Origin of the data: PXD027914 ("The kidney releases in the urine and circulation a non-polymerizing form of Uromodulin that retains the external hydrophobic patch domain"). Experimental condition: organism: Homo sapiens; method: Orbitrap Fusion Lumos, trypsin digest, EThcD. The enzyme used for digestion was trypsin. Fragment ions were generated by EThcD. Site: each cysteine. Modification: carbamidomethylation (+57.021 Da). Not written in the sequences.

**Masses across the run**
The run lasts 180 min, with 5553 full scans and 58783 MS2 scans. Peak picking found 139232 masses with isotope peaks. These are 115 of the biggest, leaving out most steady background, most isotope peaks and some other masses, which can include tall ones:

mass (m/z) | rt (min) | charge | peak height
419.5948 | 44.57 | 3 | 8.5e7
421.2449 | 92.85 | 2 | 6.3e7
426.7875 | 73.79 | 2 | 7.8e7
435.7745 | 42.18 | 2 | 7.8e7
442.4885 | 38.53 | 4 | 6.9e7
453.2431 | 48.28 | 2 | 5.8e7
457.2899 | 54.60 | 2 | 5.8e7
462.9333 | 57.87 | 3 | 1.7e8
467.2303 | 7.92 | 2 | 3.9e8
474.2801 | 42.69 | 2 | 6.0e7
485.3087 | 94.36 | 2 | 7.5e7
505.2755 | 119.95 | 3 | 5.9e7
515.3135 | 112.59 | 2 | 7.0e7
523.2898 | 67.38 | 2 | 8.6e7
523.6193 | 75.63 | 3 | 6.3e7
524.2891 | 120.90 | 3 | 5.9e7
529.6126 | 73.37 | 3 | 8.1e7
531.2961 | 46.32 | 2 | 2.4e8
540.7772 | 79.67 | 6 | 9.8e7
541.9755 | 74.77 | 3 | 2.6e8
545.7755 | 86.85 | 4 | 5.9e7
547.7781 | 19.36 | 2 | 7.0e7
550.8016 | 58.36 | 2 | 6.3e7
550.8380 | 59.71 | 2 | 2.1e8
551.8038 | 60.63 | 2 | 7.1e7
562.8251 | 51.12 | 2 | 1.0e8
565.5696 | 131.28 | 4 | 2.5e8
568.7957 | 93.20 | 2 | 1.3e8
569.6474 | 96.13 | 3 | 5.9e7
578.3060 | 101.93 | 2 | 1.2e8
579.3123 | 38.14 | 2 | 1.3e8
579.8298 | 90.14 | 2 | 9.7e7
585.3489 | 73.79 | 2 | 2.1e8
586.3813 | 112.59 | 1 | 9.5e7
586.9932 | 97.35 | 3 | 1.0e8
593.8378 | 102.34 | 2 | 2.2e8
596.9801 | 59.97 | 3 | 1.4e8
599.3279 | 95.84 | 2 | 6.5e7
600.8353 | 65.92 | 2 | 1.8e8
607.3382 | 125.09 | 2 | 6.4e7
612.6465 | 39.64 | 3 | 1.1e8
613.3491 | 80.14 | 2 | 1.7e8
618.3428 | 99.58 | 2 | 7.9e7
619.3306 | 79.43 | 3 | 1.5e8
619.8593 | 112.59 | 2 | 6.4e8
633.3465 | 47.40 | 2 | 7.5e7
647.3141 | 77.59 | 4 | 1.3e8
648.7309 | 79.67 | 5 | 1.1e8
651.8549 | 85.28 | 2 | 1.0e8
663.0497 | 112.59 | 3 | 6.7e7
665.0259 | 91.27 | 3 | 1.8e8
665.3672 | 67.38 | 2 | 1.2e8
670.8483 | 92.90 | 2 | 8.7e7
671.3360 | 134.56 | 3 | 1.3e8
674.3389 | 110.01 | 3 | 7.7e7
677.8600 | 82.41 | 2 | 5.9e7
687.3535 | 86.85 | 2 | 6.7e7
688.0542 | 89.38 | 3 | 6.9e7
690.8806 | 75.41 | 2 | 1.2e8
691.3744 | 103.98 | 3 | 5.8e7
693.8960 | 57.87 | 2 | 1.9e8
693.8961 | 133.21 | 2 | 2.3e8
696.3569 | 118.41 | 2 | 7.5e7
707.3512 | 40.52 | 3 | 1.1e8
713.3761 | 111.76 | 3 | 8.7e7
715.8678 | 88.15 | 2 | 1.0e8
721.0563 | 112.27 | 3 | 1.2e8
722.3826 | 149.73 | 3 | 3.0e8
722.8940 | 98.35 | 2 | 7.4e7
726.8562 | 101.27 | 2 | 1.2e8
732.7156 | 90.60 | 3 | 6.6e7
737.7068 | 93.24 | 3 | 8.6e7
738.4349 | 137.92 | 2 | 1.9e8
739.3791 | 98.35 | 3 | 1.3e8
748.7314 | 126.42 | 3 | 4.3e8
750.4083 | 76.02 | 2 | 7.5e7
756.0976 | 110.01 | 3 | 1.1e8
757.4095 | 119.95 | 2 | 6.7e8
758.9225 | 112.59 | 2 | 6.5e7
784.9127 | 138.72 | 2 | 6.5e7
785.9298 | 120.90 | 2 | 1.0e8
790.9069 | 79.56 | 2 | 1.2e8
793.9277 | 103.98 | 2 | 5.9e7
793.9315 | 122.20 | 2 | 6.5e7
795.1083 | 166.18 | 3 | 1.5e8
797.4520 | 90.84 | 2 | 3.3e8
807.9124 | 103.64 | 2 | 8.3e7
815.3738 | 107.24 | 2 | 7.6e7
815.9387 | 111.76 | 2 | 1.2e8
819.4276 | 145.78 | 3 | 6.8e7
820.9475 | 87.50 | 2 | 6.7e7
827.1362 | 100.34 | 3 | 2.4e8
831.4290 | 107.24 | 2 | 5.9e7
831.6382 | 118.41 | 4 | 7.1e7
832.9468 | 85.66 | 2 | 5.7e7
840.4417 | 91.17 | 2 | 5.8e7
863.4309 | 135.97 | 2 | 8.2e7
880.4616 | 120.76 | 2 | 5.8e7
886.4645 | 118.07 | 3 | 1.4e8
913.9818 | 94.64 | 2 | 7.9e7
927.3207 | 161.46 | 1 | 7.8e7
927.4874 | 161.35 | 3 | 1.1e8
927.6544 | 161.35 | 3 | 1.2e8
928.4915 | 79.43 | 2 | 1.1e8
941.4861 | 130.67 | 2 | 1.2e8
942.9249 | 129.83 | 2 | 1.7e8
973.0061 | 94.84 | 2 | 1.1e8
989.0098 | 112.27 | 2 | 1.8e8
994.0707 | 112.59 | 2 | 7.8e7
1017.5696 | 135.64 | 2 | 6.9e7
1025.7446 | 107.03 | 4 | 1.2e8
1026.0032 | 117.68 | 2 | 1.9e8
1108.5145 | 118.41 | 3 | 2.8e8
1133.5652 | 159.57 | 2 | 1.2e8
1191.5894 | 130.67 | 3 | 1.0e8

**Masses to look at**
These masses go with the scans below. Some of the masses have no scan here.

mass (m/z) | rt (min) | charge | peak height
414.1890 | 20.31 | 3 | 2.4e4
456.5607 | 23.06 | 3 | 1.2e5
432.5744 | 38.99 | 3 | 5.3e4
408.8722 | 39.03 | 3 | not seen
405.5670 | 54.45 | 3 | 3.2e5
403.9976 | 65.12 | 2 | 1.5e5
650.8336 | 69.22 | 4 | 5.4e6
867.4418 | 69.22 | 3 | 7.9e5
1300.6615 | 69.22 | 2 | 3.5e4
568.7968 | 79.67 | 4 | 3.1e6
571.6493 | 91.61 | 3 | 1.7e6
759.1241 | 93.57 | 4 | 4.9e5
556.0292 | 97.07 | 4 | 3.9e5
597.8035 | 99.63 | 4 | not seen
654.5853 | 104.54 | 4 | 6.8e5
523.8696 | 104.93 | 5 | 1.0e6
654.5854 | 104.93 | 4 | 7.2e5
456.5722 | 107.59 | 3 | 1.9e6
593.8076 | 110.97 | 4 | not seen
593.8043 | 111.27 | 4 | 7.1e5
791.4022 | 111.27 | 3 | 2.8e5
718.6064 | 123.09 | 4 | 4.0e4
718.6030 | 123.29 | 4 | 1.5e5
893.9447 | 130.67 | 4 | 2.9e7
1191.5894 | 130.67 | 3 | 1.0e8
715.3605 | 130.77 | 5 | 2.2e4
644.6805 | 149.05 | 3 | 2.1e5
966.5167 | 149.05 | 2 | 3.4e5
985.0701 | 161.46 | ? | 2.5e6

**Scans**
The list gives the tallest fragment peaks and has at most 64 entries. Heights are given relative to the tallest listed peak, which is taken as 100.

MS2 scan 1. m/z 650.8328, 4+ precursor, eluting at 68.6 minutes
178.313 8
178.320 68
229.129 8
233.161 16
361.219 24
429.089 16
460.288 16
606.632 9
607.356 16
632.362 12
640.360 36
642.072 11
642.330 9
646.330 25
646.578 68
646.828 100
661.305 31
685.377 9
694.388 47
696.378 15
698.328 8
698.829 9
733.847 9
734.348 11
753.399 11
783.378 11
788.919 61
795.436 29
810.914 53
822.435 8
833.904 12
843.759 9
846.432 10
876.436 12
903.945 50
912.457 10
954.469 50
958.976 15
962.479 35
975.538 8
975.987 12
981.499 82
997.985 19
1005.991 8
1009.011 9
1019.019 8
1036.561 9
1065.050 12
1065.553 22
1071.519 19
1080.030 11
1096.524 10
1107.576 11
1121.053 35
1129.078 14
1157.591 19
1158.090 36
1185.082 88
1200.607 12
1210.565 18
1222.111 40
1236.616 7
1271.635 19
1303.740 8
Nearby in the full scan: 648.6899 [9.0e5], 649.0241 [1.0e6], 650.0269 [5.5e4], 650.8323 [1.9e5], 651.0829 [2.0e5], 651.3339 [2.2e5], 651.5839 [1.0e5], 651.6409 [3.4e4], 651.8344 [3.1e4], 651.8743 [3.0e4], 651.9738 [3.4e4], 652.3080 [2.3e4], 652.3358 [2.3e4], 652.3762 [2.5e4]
Peptide: KSQVFSTADDNQGAVTIHVLQGER (very high)
Assigned peaks:
233.161,c2
361.219,c3
460.288,c4
607.356,c5
640.360,y12^2+
646.330,prec-H2O^4+
646.578,prec-NH3^4+
646.828,prec-NH3^4+ 13C
661.305,b12^2+
685.377,z6
694.388,c6
696.378,z13^2+
698.328,c13^2+
698.829,c13^2+ 13C
733.847,c14^2+
734.348,c14^2+ 13C
753.399,z14^2+
783.378,c15^2+
795.436,c7
810.914,z15^2+
822.435,z7
833.904,c16^2+
876.436,y16^2+
903.945,z17^2+
954.469,z18^2+
958.976,c18^2+
962.479,y18^2+
981.499,c9
997.985,z19^2+
1005.991,y19^2+
1036.561,z9
1065.050,c20^2+
1065.553,c20^2+ 13C
1071.519,z20^2+
1096.524,c10
1121.053,z21^2+
1157.591,c22^2+
1158.090,c22^2+ 13C
1185.082,z22^2+
1210.565,c11
1222.111,c23^2+
1236.616,y23^2+

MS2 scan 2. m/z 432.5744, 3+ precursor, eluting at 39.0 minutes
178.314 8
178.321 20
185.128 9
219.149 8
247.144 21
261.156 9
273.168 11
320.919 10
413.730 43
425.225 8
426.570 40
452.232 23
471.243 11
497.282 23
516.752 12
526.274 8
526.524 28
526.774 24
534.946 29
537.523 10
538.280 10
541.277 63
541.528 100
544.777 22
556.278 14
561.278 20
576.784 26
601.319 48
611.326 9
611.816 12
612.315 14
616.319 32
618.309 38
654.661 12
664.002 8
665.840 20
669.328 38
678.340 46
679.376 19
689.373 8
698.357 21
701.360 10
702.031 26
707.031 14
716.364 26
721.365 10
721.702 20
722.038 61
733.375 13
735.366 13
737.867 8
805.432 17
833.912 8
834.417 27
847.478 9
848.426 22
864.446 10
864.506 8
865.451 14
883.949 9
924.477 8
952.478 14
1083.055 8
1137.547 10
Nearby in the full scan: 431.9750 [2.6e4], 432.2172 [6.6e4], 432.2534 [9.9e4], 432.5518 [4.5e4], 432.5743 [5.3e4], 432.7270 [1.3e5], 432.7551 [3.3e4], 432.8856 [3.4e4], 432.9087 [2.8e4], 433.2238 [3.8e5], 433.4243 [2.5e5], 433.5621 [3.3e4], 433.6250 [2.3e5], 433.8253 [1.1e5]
Peptide: QLVQHLDSSLR (low)
Assigned peaks:
426.570,prec-H2O^3+
452.232,b8-H2O^2+
561.278,z5

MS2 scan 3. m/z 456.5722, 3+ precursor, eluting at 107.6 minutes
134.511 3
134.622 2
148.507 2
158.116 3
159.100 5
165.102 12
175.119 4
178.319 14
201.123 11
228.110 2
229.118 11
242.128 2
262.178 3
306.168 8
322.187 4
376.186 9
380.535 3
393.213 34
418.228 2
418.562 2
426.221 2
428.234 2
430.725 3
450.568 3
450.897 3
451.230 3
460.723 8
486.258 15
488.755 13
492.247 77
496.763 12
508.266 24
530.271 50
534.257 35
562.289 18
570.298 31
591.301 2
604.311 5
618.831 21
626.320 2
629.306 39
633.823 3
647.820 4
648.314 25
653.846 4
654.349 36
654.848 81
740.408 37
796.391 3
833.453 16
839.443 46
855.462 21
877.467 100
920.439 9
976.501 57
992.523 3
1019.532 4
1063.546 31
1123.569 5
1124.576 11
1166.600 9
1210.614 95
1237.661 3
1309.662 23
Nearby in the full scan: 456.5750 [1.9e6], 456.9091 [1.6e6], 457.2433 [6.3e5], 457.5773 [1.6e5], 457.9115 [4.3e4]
Peptide: DIFHLPHWFR (very high)
Assigned peaks:
159.100,z1
175.119,y1
201.123,a2
229.118,b2
306.168,z2
322.187,y2
376.186,b3
380.535,y8^3+
393.213,c3
418.228,y9^3+
418.562,y9^3+ 13C
428.234,y6^2+
430.725,b7^2+
450.568,prec-H2O^3+
450.897,prec-NH3^3+
451.230,prec-NH3^3+ 13C
488.755,z7^2+
492.247,z3
496.763,y7^2+
508.266,y3
530.271,c4
562.289,z8^2+
570.298,y8^2+
618.831,z9^2+
629.306,z4
740.408,c6
839.443,z6
855.462,y6
877.467,c7
976.501,z7
992.523,y7
1063.546,c8
1123.569,z8
1124.576,z8+H
1210.614,c9
1237.661,z9+H

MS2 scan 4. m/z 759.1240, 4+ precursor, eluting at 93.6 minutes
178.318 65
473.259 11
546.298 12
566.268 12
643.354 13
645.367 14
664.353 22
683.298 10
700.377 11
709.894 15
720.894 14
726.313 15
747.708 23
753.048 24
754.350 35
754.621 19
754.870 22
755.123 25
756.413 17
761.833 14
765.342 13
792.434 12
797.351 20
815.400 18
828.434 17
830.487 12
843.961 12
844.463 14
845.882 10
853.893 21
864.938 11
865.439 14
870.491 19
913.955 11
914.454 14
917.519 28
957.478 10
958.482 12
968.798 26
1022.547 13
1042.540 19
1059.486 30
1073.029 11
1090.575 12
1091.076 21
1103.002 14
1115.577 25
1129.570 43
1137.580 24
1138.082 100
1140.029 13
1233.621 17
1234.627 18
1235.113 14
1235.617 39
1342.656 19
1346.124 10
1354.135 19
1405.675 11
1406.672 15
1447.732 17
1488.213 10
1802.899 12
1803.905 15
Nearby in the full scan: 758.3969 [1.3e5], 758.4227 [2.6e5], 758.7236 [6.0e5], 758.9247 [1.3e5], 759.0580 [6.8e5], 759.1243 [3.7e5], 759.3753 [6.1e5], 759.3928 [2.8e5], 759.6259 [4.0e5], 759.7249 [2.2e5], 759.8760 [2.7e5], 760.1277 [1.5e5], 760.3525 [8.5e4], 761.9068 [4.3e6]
Peptide: LRGFPIESDAQILAASTPTGHCESAGYGK (high)
Assigned peaks:
566.268,z6
664.353,b12^2+
720.894,b13^2+
726.313,y14^2+
754.621,prec-H2O^4+
754.870,prec-NH3^4+
755.123,prec-NH3^4+ 13C
756.413,b14^2+
761.833,y15^2+
797.351,y16^2+
830.487,c7
843.961,c16^2+
844.463,c16^2+ 13C
845.882,z17^2+
853.893,y17^2+
917.519,c8
968.798,c28^3+
1059.486,z21^2+
1090.575,c21^2+
1091.076,c21^2+ 13C
1103.002,z22^2+
1235.113,c23^2+
1235.617,c23^2+ 13C
1342.656,c26^2+
1346.124,z26^2+
1354.135,y26^2+
1406.672,b27-H2O^2+

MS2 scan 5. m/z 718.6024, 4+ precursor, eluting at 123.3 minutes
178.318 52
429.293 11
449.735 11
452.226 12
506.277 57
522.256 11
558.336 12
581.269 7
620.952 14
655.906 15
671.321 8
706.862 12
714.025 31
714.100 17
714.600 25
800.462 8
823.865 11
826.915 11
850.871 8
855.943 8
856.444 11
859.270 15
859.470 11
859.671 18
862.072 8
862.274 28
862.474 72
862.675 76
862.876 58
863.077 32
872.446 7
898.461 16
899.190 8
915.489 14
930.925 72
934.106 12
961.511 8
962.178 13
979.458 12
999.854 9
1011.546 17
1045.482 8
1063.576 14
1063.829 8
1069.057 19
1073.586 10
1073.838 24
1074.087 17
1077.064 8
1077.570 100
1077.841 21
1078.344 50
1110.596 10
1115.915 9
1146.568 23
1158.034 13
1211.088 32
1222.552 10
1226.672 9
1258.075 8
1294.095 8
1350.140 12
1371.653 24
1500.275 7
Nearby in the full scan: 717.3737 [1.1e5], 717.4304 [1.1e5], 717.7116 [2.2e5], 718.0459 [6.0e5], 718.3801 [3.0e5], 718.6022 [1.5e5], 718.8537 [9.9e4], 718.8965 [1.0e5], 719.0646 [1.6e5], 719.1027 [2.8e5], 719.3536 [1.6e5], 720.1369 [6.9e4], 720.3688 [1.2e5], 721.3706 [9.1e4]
Peptide: RLAAEELDLPTSPYHFADTFEAYSK (very high)
Assigned peaks:
429.293,c4
449.735,b8^2+
452.226,z4
506.277,b9^2+
558.336,c5
581.269,z5
620.952,y16^3+
714.100,prec-H2O^4+
800.462,c7
823.865,z14^2+
855.943,c15^2+
856.444,c15^2+ 13C
898.461,b8
915.489,c8
930.925,y16^2+
979.458,z17^2+
1011.546,b9
1146.568,c20^2+
1158.034,z20^2+
1211.088,c21^2+
1222.552,z21^2+
1226.672,c11
1258.075,z22^2+
1350.140,z24^2+
1371.653,c24^2+

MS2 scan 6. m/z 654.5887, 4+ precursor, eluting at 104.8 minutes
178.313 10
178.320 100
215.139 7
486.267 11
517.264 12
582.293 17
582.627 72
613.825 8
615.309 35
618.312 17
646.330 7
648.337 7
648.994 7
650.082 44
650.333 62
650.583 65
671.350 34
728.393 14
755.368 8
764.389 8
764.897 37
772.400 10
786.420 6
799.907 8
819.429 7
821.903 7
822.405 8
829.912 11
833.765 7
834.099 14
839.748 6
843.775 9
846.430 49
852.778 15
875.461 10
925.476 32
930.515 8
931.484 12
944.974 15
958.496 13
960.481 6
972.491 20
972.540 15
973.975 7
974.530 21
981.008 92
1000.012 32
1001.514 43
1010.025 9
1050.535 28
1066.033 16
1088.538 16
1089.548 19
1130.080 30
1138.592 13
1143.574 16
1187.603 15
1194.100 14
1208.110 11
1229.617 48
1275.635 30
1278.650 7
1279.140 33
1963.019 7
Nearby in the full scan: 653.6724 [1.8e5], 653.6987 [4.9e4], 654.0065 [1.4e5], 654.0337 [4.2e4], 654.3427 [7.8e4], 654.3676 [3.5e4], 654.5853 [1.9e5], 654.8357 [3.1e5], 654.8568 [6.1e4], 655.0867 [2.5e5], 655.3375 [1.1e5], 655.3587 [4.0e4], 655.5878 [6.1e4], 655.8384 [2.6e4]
Peptide: EPNKELFVDWRPYLGHTWTAR (high)
Assigned peaks:
486.267,c4
517.264,z4
615.309,c5
618.312,z5
650.082,prec-H2O^4+
650.333,prec-NH3^4+
650.583,prec-NH3^4+ 13C
671.350,z11^2+
728.393,c6
755.368,z6
764.389,z12^2+
764.897,c12^2+
772.400,y12^2+
821.903,z13^2+
822.405,z13^2+ 13C
829.912,y13^2+
846.430,c13^2+
875.461,c7
925.476,z8
931.484,c15^2+
944.974,z15^2+
974.530,c8
1000.012,c16^2+
1001.514,z16^2+
1050.535,c17^2+
1066.033,z17^2+
1088.538,z9
1089.548,c9
1130.080,z18^2+
1143.574,c18^2+
1194.100,c19^2+
1229.617,c20^2+
1275.635,c10

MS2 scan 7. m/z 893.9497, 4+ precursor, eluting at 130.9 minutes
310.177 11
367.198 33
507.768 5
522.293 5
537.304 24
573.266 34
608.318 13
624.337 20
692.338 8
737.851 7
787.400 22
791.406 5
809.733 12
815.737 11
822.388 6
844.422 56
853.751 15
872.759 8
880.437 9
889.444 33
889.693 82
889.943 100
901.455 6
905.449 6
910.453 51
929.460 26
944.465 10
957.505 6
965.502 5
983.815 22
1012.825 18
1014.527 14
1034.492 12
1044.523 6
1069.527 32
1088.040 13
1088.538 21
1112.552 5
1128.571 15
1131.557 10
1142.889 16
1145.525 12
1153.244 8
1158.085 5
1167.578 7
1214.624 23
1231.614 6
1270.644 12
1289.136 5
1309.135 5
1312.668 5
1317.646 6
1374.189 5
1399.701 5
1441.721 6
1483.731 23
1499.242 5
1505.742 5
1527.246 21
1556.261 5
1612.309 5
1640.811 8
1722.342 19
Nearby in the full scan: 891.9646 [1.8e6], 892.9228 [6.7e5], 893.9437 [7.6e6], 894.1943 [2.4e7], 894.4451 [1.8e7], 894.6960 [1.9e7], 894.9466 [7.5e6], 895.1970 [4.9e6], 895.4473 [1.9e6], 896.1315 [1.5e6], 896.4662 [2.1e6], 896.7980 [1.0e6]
Peptide: GDYKPNVNEQPGSASVVQSISSSLNGIGYSGIGYK (high)
Assigned peaks:
310.177,y2
367.198,y3
507.768,y10^2+
522.293,z5+H
537.304,y5
573.266,b10^2+
608.318,z6
624.337,y6
692.338,c6
737.851,c14^2+
787.400,y7
791.406,c7
822.388,b16^2+
844.422,y8
880.437,c17^2+
889.444,prec-H2O^4+
889.693,prec-NH3^4+
889.943,prec-NH3^4+ 13C
905.449,c8
944.465,c18^2+
957.505,y9
965.502,y19^2+
1014.527,y10
1034.492,c9
1044.523,c20^2+
1088.040,c21^2+
1088.538,c21^2+ 13C
1112.552,z11
1128.571,y11
1131.557,c22^2+
1145.525,b10
1158.085,z24^2+
1214.624,y25^2+
1231.614,c24^2+
1270.644,z26^2+
1312.668,z13
1399.701,z14
1441.721,z29^2+
1483.731,c29^2+
1527.246,c30^2+
1612.309,c32^2+
1640.811,c33^2+
1722.342,c34^2+

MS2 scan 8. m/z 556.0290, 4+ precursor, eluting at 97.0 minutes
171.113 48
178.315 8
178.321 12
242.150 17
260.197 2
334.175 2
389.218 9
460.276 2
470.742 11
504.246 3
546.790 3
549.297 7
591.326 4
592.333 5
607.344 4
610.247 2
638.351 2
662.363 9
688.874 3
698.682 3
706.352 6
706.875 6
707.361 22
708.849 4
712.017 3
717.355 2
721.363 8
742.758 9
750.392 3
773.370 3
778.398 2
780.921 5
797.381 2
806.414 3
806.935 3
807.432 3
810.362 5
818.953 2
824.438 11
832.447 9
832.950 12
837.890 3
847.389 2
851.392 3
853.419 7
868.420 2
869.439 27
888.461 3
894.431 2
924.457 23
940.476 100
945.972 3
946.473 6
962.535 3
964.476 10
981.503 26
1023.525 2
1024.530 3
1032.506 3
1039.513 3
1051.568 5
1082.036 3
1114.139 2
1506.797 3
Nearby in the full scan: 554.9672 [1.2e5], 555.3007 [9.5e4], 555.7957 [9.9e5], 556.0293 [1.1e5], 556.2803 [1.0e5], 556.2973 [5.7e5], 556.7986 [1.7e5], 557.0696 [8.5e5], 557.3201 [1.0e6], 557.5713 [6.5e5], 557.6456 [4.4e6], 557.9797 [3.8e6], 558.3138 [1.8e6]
Peptide: AGADDYLSKPFHPEELYLR (high)
Assigned peaks:
610.247,c6
706.875,z11^2+
708.849,c13^2+
712.017,z18^3+
717.355,y18^3+
750.392,z12^2+
773.370,c14^2+
806.414,z6
806.935,z13^2+
807.432,z13^2+ 13C
810.362,c8
837.890,c15^2+
888.461,z14^2+
894.431,c16^2+
945.972,z15^2+
946.473,z15^2+ 13C
1032.506,c18^2+
1039.513,y8-NH3
Looks chimeric with: AVAFDFEALK (2+, m/z 555.80): b2 171.113, b3 242.150, y2 260.197, b4 389.218, y4 460.276, b5 504.246, y5 607.344, b8 851.392, y7 869.439, y8 940.476, b9 964.476

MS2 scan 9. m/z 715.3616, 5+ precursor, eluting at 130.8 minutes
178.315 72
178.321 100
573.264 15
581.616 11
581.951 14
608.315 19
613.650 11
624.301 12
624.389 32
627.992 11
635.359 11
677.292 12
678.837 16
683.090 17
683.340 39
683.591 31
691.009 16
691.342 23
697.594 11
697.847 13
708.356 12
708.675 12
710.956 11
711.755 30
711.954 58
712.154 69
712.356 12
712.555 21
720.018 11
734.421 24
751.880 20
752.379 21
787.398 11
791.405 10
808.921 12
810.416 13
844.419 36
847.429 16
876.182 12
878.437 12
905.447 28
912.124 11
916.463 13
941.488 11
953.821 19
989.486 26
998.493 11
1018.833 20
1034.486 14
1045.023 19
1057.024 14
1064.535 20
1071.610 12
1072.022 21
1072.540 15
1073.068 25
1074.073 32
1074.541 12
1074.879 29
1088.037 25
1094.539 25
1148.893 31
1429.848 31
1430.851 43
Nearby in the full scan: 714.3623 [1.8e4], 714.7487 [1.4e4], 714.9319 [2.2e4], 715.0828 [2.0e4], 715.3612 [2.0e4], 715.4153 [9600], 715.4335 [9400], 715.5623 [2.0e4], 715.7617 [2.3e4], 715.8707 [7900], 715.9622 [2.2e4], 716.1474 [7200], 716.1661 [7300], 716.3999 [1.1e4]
Same neutral mass as scan 7, at another charge and at about the same time. Recurring here: scan 7's b10^2+, c7, c8, c9, c21^2+, y7, y8 and z6.
Peptide: GDYKPNVNEQPGSASVVQSISSSLNGIGYSGIGYK (high)
Assigned peaks:
573.264,b10^2+
608.315,z6
708.356,y14^2+
711.755,prec-H2O^5+
711.954,prec-NH3^5+
712.154,prec-NH3^5+ 13C
712.356,prec-NH3^5+ 13C2
712.555,prec-NH3^5+ 13C3
751.880,y15^2+
752.379,y15^2+ 13C
787.398,y7
791.405,c7
844.419,y8
905.447,c8
941.488,z9
998.493,z10
1034.486,c9
1074.541,z32^3+
1074.879,z32^3+ 13C
1088.037,c21^2+

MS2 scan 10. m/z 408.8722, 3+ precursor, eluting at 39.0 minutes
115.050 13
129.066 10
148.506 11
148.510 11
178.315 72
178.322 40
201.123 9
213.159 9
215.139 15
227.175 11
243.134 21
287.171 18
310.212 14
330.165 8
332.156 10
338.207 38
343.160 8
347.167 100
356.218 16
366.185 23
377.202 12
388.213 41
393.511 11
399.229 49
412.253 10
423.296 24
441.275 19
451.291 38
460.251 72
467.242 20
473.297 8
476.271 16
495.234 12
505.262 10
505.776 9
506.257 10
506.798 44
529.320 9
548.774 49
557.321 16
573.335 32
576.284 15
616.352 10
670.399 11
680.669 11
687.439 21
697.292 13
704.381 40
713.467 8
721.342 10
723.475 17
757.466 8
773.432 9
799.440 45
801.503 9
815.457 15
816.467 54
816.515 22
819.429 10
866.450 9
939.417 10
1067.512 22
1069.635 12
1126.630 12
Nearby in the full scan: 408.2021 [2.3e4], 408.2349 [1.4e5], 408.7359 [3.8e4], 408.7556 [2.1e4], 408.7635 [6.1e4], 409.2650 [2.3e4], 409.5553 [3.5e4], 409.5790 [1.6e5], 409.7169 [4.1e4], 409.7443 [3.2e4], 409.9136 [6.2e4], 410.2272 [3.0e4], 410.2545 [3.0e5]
Peptide: GAYWDSEIKR (high)
Assigned peaks:
129.066,b2
366.185,y8^3+
467.242,y7^2+
495.234,c4
529.320,z4
548.774,y8^2+
576.284,z9^2+
616.352,z5
697.292,c6
939.417,c8
1067.512,c9

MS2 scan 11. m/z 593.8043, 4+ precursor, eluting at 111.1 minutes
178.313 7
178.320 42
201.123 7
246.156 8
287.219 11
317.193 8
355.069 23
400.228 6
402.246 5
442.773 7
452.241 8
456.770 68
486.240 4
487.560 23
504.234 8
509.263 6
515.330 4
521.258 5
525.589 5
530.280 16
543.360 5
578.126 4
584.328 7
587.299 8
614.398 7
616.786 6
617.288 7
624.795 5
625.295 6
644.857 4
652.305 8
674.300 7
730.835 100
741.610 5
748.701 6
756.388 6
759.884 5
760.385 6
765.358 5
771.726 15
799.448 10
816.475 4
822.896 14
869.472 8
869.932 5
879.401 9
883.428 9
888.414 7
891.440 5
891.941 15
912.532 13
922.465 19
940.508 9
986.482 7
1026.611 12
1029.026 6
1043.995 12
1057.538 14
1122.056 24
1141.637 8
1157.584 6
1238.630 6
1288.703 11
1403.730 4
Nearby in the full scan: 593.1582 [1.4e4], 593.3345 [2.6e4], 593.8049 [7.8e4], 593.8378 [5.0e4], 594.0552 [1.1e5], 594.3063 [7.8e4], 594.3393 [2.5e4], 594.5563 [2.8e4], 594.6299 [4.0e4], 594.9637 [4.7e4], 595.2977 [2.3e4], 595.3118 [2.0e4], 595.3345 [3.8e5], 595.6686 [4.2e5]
Peptide: LRDLVMALPDFDDIPDRGGEK (very high)
Assigned peaks:
287.219,c2
400.228,b7^2+
402.246,c3
456.770,b8^2+
487.560,y13^3+
515.330,c4
530.280,z5
614.398,c5
616.786,z11^2+
617.288,z11^2+ 13C
624.795,y11^2+
625.295,y11^2+ 13C
644.857,c11^2+
674.300,z12^2+
730.835,y13^2+
759.884,c13^2+
760.385,c13^2+ 13C
799.448,b7
816.475,c7
822.896,y15^2+
888.414,y16^2+
912.532,b8
922.465,c16^2+
986.482,y9
1026.611,c9
1029.026,c18^2+
1043.995,z19^2+
1057.538,c19^2+
1122.056,c20^2+
1141.637,c10
1288.703,c11
1403.730,c12

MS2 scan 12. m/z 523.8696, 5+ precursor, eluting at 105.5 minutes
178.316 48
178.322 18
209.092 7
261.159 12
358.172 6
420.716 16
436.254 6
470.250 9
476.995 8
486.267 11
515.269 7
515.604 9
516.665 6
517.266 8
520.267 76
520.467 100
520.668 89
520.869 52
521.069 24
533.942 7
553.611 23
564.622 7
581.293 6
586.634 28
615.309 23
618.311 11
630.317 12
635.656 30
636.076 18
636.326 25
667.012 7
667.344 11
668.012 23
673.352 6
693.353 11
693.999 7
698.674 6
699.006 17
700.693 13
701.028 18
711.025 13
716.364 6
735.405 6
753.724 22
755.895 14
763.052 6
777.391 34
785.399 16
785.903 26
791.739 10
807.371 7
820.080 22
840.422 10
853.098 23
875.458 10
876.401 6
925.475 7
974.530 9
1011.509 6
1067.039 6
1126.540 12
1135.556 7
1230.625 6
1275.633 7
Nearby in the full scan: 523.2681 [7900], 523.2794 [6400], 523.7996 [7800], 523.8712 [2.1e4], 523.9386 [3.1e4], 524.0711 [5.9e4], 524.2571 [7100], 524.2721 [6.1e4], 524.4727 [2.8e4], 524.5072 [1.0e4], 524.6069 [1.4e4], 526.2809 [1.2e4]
Same neutral mass as scan 6, at another charge. The peaks in common include that scan's c4, c5, c7, c8, c10, z4, z5 and z8.
Peptide: EPNKELFVDWRPYLGHTWTAR (very high)
Assigned peaks:
209.092,b2-H2O
261.159,int. LF
358.172,c3
420.716,b7-H2O^2+
470.250,b8-H2O^2+
486.267,c4
515.269,y12^3+
515.604,y12^3+ 13C
517.266,z4
520.267,prec-H2O^5+
520.467,prec-NH3^5+
520.668,prec-NH3^5+ 13C
520.869,prec-NH3^5+ 13C2
521.069,prec-NH3^5+ 13C3
553.611,y13^3+
564.622,c13^3+
581.293,z14^3+
586.634,y14^3+
615.309,c5
618.311,z5
630.317,z15^3+
635.656,y15^3+
667.012,c16^3+
667.344,c16^3+ 13C
668.012,z16^3+
673.352,y16^3+
693.353,b6-H2O
700.693,c17^3+
701.028,c17^3+ 13C
711.025,z17^3+
753.724,z18^3+
791.739,z19^3+
820.080,c20^3+
840.422,b7-H2O
875.458,c7
925.475,z8
974.530,c8
1126.540,b18-NH3^2+
1275.633,c10

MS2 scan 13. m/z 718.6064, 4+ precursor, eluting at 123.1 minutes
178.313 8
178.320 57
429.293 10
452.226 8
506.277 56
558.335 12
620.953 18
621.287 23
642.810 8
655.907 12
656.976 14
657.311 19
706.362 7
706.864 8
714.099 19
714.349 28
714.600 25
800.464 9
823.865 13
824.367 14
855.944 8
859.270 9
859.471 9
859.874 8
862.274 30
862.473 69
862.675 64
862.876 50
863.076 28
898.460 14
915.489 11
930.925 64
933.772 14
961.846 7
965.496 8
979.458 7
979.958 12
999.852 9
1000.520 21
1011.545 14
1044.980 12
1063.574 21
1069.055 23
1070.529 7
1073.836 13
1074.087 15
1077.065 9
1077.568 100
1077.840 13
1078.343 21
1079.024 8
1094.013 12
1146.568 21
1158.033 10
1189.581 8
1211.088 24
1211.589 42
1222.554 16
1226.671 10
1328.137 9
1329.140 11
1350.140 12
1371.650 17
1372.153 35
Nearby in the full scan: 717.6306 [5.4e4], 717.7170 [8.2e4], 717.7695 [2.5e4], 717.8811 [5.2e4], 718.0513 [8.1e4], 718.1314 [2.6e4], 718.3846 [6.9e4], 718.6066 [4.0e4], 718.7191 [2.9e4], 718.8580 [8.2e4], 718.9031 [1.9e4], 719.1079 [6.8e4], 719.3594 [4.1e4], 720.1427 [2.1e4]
Same precursor as scan 5 and at about the same time. Recurring here: scan 5's y16^2+, y16^3+, z4, z14^2+, z17^2+, z20^2+, z21^2+ and z24^2+.
Peptide: RLAAEELDLPTSPYHFADTFEAYSK (high)
Assigned peaks:
429.293,c4
452.226,z4
506.277,b9^2+
558.335,c5
620.953,y16^3+
621.287,y16^3+ 13C
714.099,prec-H2O^4+
714.349,prec-NH3^4+
714.600,prec-NH3^4+ 13C
800.464,c7
823.865,z14^2+
824.367,z14^2+ 13C
855.944,c15^2+
898.460,b8
915.489,c8
930.925,y16^2+
979.458,z17^2+
979.958,z17^2+ 13C
1011.545,b9
1044.980,y18^2+
1146.568,c20^2+
1158.033,z20^2+
1211.088,c21^2+
1211.589,c21^2+ 13C
1222.554,z21^2+
1226.671,c11
1328.137,c23^2+
1350.140,z24^2+
1371.650,c24^2+
1372.153,c24^2+ 13C

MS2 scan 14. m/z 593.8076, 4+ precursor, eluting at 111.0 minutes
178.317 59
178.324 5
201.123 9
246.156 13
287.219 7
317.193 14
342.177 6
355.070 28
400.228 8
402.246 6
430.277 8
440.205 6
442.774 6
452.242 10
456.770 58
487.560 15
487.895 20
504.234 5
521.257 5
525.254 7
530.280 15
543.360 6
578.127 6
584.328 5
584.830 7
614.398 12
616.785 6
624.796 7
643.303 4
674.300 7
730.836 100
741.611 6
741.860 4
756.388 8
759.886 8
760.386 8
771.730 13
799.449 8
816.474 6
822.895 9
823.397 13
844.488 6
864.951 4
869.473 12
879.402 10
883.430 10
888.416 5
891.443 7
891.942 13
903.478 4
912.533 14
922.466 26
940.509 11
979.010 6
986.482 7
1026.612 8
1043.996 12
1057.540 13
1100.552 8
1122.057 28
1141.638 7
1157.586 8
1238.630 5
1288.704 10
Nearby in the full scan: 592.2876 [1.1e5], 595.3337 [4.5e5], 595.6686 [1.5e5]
The same precursor as scan 11 and at about the same time. Shared peaks include scan 11's y13^2+, y13^3+, y15^2+, y16^2+, z5, z11^2+, z12^2+ and z19^2+.
Peptide: LRDLVMALPDFDDIPDRGGEK (high)
Assigned peaks:
287.219,c2
400.228,b7^2+
402.246,c3
456.770,b8^2+
487.560,y13^3+
487.895,y13^3+ 13C
525.254,y14^3+
530.280,z5
614.398,c5
616.785,z11^2+
624.796,y11^2+
674.300,z12^2+
730.836,y13^2+
759.886,c13^2+
760.386,c13^2+ 13C
799.449,b7
816.474,c7
822.895,y15^2+
823.397,y15^2+ 13C
864.951,c15^2+
888.416,y16^2+
912.533,b8
922.466,c16^2+
986.482,y9
1026.612,c9
1043.996,z19^2+
1057.540,c19^2+
1122.057,c20^2+
1141.638,c10
1288.704,c11

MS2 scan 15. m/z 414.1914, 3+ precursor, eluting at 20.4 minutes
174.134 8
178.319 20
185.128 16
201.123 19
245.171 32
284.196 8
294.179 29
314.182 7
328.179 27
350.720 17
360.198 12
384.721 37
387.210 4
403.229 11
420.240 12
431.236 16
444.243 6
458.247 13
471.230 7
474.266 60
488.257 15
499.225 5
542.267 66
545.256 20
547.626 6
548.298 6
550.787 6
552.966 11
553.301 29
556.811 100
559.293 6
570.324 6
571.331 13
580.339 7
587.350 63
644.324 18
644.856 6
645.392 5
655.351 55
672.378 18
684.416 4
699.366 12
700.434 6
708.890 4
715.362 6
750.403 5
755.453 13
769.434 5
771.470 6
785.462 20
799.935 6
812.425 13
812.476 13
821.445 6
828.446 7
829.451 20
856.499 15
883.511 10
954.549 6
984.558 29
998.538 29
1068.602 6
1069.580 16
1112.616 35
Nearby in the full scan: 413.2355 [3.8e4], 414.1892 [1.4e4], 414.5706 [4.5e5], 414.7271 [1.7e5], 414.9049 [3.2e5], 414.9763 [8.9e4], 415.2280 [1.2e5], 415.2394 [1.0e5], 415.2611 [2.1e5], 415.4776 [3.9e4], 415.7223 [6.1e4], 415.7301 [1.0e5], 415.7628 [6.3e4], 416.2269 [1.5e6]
Peptide: no peptide assigned
Several fragments fit a peptide of similar m/z: RADAGAILAQQK (3+, m/z 414.57): y3 403.229, b5 471.230, y4 474.266, b6 542.267, y5 587.350, b7 655.351, y6 700.434, y7 771.470

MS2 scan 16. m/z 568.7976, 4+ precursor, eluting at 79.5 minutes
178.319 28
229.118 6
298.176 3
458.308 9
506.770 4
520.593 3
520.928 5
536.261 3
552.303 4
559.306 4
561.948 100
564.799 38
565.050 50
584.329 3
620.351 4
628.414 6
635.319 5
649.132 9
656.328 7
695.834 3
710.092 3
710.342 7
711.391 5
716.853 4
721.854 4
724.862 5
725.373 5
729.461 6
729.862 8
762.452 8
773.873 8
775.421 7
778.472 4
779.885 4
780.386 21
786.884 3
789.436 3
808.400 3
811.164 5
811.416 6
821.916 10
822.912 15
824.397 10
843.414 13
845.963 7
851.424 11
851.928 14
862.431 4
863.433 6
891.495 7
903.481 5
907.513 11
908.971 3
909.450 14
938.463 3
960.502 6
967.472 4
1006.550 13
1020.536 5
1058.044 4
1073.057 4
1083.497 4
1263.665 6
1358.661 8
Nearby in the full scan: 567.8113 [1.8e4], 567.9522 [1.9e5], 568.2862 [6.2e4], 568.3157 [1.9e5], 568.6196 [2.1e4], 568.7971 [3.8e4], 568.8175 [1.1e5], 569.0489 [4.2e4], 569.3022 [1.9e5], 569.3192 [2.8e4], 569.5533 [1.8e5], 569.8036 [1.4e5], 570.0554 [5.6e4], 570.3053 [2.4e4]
Peptide: THEGAAQGVQLLVLDHEEGLR (low)
Assigned peaks:
711.391,y12^2+
775.421,c15^2+
789.436,y14^2+
1058.044,c20^2+
Looks chimeric with: VEELIYELK (2+, m/z 568.32): b2 229.118, y4 552.303, b5 584.329, y6 778.472, y7 907.513

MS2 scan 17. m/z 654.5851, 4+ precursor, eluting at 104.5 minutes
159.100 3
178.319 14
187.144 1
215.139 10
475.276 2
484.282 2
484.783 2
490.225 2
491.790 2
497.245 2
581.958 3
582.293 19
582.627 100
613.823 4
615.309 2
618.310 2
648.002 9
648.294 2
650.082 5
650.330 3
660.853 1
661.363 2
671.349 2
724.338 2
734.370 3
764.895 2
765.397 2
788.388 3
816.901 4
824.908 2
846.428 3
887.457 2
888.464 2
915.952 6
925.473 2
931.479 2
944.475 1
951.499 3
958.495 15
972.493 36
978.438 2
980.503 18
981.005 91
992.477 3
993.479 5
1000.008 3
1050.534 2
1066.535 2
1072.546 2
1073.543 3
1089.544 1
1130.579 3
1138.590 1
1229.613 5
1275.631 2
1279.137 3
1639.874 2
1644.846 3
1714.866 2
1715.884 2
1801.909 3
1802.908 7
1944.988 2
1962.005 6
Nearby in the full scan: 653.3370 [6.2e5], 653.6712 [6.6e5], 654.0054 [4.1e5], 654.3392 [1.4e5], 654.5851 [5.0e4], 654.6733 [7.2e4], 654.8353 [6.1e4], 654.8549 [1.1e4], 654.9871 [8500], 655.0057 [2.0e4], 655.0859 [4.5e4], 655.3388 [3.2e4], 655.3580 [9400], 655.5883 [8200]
Same neutral mass as scan 12, at another charge. Shared peaks include scan 12's c5, c10, z5 and z8.
Peptide: EPNKELFVDWRPYLGHTWTAR (high)
Assigned peaks:
159.100,z1
615.309,c5
618.310,z5
650.082,prec-H2O^4+
650.330,prec-NH3^4+
671.349,z11^2+
764.895,c12^2+
765.397,c12^2+ 13C
846.428,c13^2+
925.473,z8
931.479,c15^2+
1000.008,c16^2+
1050.534,c17^2+
1089.544,c9
1229.613,c20^2+
1275.631,c10

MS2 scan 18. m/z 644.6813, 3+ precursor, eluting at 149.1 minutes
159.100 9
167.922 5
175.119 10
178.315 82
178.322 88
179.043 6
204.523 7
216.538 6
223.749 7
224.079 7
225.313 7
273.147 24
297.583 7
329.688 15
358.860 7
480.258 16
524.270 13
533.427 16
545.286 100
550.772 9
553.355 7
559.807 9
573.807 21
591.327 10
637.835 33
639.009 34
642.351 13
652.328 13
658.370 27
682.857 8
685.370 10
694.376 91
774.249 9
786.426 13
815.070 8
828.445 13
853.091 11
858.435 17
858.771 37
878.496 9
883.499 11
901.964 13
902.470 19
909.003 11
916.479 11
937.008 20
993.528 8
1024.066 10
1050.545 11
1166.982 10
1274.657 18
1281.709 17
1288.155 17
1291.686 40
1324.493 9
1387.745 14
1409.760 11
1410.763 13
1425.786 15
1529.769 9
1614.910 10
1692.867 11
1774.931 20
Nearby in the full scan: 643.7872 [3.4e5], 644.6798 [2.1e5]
Peptide: LYTEQLLDGLQIPLCR (very high)
Assigned peaks:
159.100,z1
175.119,y1
273.147,y4^2+
329.688,y5^2+
524.270,c4
545.286,y4
639.009,prec-NH3^3+
642.351,z5
652.328,c5
658.370,y5
786.426,y6
828.445,y14^2+
878.496,c7
883.499,z7
901.964,z15^2+
902.470,z15^2+ 13C
993.528,c8
1050.545,c9
1274.657,b11
1281.709,z11
1291.686,c11
1387.745,b12
1409.760,z12
1410.763,z12 13C
1425.786,y12
1614.910,c14
1774.931,c15

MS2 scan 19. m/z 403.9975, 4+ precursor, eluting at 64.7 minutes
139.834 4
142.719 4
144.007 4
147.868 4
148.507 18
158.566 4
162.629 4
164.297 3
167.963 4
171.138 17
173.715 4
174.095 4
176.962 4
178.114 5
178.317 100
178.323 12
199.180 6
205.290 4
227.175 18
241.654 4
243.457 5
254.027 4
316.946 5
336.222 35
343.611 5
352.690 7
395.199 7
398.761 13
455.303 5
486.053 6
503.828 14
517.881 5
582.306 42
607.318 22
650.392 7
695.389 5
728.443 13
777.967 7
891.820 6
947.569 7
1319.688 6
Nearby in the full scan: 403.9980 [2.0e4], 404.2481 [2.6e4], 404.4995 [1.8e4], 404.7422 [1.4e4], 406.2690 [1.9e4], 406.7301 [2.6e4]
Peptide: TAHPSLPLLAPALRR (high)
Assigned peaks:
336.222,y9^3+
352.690,b7^2+
398.761,y7^2+
455.303,y8^2+
503.828,y9^2+
607.318,b6
650.392,c13^2+
728.443,c14^2+
947.569,c9

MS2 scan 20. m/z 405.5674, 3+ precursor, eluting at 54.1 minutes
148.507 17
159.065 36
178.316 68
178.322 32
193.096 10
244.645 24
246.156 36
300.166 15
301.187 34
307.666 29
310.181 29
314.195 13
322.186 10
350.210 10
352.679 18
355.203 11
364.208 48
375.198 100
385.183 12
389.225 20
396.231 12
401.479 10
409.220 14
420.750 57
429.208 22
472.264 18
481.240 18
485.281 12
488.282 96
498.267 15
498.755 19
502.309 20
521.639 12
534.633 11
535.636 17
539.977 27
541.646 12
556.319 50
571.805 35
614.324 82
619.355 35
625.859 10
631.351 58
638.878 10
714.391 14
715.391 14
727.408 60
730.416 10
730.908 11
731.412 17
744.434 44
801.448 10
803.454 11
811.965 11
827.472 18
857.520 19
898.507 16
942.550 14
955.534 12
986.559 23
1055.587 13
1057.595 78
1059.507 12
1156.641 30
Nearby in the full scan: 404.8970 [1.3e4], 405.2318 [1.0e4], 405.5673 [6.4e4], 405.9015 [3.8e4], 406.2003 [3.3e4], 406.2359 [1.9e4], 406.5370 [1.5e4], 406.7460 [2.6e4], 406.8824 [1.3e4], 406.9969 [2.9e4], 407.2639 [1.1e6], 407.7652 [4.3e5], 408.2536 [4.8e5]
Peptide: SRGALELLEAR (moderate) / SRGALELIEAR (very low)
Assigned peaks for the first candidate:
244.645,y4^2+
246.156,y2
301.187,y5^2+
307.666,b6^2+
355.203,b7-H2O^2+
364.208,b7^2+
375.198,y3
389.225,c4
420.750,b8^2+
472.264,z4
485.281,b5
488.282,y4
502.309,c5
556.319,z10^2+
614.324,b6
631.351,c6
714.391,z6
727.408,b7
744.434,c7
827.472,z7
857.520,c8
898.507,z8
955.534,z9
986.559,c9
1057.595,c10

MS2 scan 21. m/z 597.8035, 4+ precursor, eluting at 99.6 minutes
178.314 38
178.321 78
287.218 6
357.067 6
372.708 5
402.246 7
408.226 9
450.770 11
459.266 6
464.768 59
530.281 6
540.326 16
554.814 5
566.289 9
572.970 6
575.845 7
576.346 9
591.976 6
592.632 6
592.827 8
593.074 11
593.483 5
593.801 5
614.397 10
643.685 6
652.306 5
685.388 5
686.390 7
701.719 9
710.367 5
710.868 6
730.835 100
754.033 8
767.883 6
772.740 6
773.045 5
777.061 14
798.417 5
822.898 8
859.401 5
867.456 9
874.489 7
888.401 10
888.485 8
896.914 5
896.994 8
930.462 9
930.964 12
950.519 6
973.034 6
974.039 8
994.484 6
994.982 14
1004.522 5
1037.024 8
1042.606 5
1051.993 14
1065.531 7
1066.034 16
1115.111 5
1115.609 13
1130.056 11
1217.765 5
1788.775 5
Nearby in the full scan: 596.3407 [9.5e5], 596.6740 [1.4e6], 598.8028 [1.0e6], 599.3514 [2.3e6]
Relative to scan 14, the neutral mass is about 15.98 Da heavier. Shared peaks include scan 14's c2, c3, c5, y13^2+, y15^2+ and z5. Moved by the same mass, divided by the ion's charge: that scan's b7^2+ to 408.226, b8^2+ to 464.768, c9 to 1042.606, c13^2+ to 767.883, c16^2+ to 930.462.
Peptide: LRDLVM(+15.99)ALPDFDDIPDRGGEK (very high)
Assigned peaks:
287.218,c2
372.708,b6^2+
402.246,c3
408.226,b7^2+
464.768,b8^2+
530.281,z5
614.397,c5
710.367,c12^2+
710.868,c12^2+ 13C
730.835,y13^2+
767.883,c13^2+
798.417,b7-NH3
822.898,y15^2+
888.401,z16^2+
930.462,c16^2+
930.964,c16^2+ 13C
994.484,z18^2+
994.982,z18^2+ 13C
1037.024,c18^2+
1042.606,c9
1051.993,z19^2+
1065.531,c19^2+
1066.034,c19^2+ 13C
1130.056,c20^2+

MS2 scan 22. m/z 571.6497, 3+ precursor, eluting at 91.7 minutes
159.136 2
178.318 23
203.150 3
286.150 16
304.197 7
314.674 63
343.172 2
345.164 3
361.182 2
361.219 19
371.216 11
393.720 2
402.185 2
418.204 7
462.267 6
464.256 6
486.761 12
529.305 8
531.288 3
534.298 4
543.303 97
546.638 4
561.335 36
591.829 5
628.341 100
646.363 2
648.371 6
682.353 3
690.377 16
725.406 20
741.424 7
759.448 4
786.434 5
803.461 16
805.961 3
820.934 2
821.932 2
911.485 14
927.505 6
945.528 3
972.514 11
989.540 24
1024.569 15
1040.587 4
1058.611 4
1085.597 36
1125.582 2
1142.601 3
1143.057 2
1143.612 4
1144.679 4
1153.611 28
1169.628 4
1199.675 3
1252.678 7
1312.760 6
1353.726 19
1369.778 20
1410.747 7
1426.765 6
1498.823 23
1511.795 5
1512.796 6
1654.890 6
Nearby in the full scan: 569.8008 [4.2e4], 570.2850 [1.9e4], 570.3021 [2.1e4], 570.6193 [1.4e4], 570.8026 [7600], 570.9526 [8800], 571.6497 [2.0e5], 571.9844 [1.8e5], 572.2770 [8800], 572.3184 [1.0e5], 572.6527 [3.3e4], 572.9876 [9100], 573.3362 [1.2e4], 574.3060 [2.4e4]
Peptide: KGTGTVEIWLPIGERG (very high)
Assigned peaks:
203.150,c2
286.150,int. ER
304.197,c3
314.674,y6^2+
343.172,y3-H2O
345.164,z3
361.182,y3
361.219,c4
371.216,y7^2+
393.720,b8^2+
402.185,z4
418.204,y4
462.267,c5
464.256,y8^2+
486.761,b9^2+
531.288,y5
534.298,b10-H2O^2+
543.303,b10^2+
561.335,c6
591.829,b11^2+
628.341,y6
648.371,b12^2+
690.377,c7
725.406,z7
741.424,y7
786.434,b8
803.461,c8
911.485,z8
927.505,y8
972.514,b9
989.540,c9
1024.569,z9
1040.587,y9
1085.597,b10
1153.611,z10
1169.628,y10
1199.675,c11
1252.678,z11
1312.760,c12
1353.726,z12
1369.778,c13
1410.747,z13
1426.765,y13
1498.823,c14
1511.795,z14
1512.796,z14+H

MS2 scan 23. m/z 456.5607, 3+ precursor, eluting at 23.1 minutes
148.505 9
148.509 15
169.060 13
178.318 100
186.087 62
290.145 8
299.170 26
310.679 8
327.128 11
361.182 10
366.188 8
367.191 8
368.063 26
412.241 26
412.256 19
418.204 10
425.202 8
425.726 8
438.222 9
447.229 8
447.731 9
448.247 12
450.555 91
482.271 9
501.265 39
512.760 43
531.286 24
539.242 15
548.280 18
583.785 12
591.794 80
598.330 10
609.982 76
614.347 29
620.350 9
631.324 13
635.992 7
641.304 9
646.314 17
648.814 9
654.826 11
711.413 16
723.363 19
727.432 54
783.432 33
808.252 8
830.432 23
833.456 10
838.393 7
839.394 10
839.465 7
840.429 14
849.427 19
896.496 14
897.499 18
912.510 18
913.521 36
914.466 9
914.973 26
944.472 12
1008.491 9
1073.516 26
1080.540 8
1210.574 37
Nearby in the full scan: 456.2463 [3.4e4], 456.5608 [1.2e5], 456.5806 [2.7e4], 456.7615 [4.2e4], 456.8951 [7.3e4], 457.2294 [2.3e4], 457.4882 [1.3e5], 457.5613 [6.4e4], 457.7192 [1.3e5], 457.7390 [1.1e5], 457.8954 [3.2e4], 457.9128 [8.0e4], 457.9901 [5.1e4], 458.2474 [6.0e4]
Peptide: ANSAGIDLANEHR (very high)
Assigned peaks:
169.060,b2-NH3
186.087,b2
290.145,c3
299.170,int. LAN
327.128,b4-NH3
361.182,c4
418.204,c5
425.202,z3
450.555,prec-H2O^3+
512.760,y9^2+
531.286,c6
539.242,z4
548.280,y10^2+
583.785,z11^2+
591.794,y11^2+
646.314,c7
648.814,y12^2+
723.363,z6
830.432,c9
838.393,z7
839.394,z7+H
944.472,c10
1008.491,z9
1073.516,c11
1080.540,z10+H
1210.574,c12

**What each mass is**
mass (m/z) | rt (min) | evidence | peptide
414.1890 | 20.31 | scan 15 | unlabelled
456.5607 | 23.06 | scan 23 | ANSAGIDLANEHR
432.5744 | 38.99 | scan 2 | QLVQHLDSSLR (uncertain)
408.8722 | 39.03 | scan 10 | GAYWDSEIKR
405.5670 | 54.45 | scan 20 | SRGALELLEAR (I or L uncertain)
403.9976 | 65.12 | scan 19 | TAHPSLPLLAPALRR
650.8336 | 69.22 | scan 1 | KSQVFSTADDNQGAVTIHVLQGER
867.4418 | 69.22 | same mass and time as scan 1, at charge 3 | KSQVFSTADDNQGAVTIHVLQGER
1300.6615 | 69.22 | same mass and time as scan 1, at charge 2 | KSQVFSTADDNQGAVTIHVLQGER
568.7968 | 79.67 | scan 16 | THEGAAQGVQLLVLDHEEGLR (uncertain)
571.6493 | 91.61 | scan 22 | KGTGTVEIWLPIGERG
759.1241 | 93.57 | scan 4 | LRGFPIESDAQILAASTPTGHCESAGYGK
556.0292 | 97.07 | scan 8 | AGADDYLSKPFHPEELYLR
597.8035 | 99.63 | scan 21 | LRDLVM(+15.99)ALPDFDDIPDRGGEK
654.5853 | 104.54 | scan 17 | EPNKELFVDWRPYLGHTWTAR
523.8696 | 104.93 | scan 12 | EPNKELFVDWRPYLGHTWTAR
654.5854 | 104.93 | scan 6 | EPNKELFVDWRPYLGHTWTAR
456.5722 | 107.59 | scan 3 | DIFHLPHWFR
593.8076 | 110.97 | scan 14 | LRDLVMALPDFDDIPDRGGEK
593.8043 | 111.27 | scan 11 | LRDLVMALPDFDDIPDRGGEK
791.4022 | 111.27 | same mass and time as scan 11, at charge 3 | LRDLVMALPDFDDIPDRGGEK
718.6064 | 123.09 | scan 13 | RLAAEELDLPTSPYHFADTFEAYSK
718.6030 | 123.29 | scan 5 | RLAAEELDLPTSPYHFADTFEAYSK
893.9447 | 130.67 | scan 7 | GDYKPNVNEQPGSASVVQSISSSLNGIGYSGIGYK
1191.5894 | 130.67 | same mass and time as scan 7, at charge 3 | GDYKPNVNEQPGSASVVQSISSSLNGIGYSGIGYK
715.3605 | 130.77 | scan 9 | GDYKPNVNEQPGSASVVQSISSSLNGIGYSGIGYK
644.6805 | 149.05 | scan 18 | LYTEQLLDGLQIPLCR
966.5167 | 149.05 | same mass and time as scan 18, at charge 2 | LYTEQLLDGLQIPLCR
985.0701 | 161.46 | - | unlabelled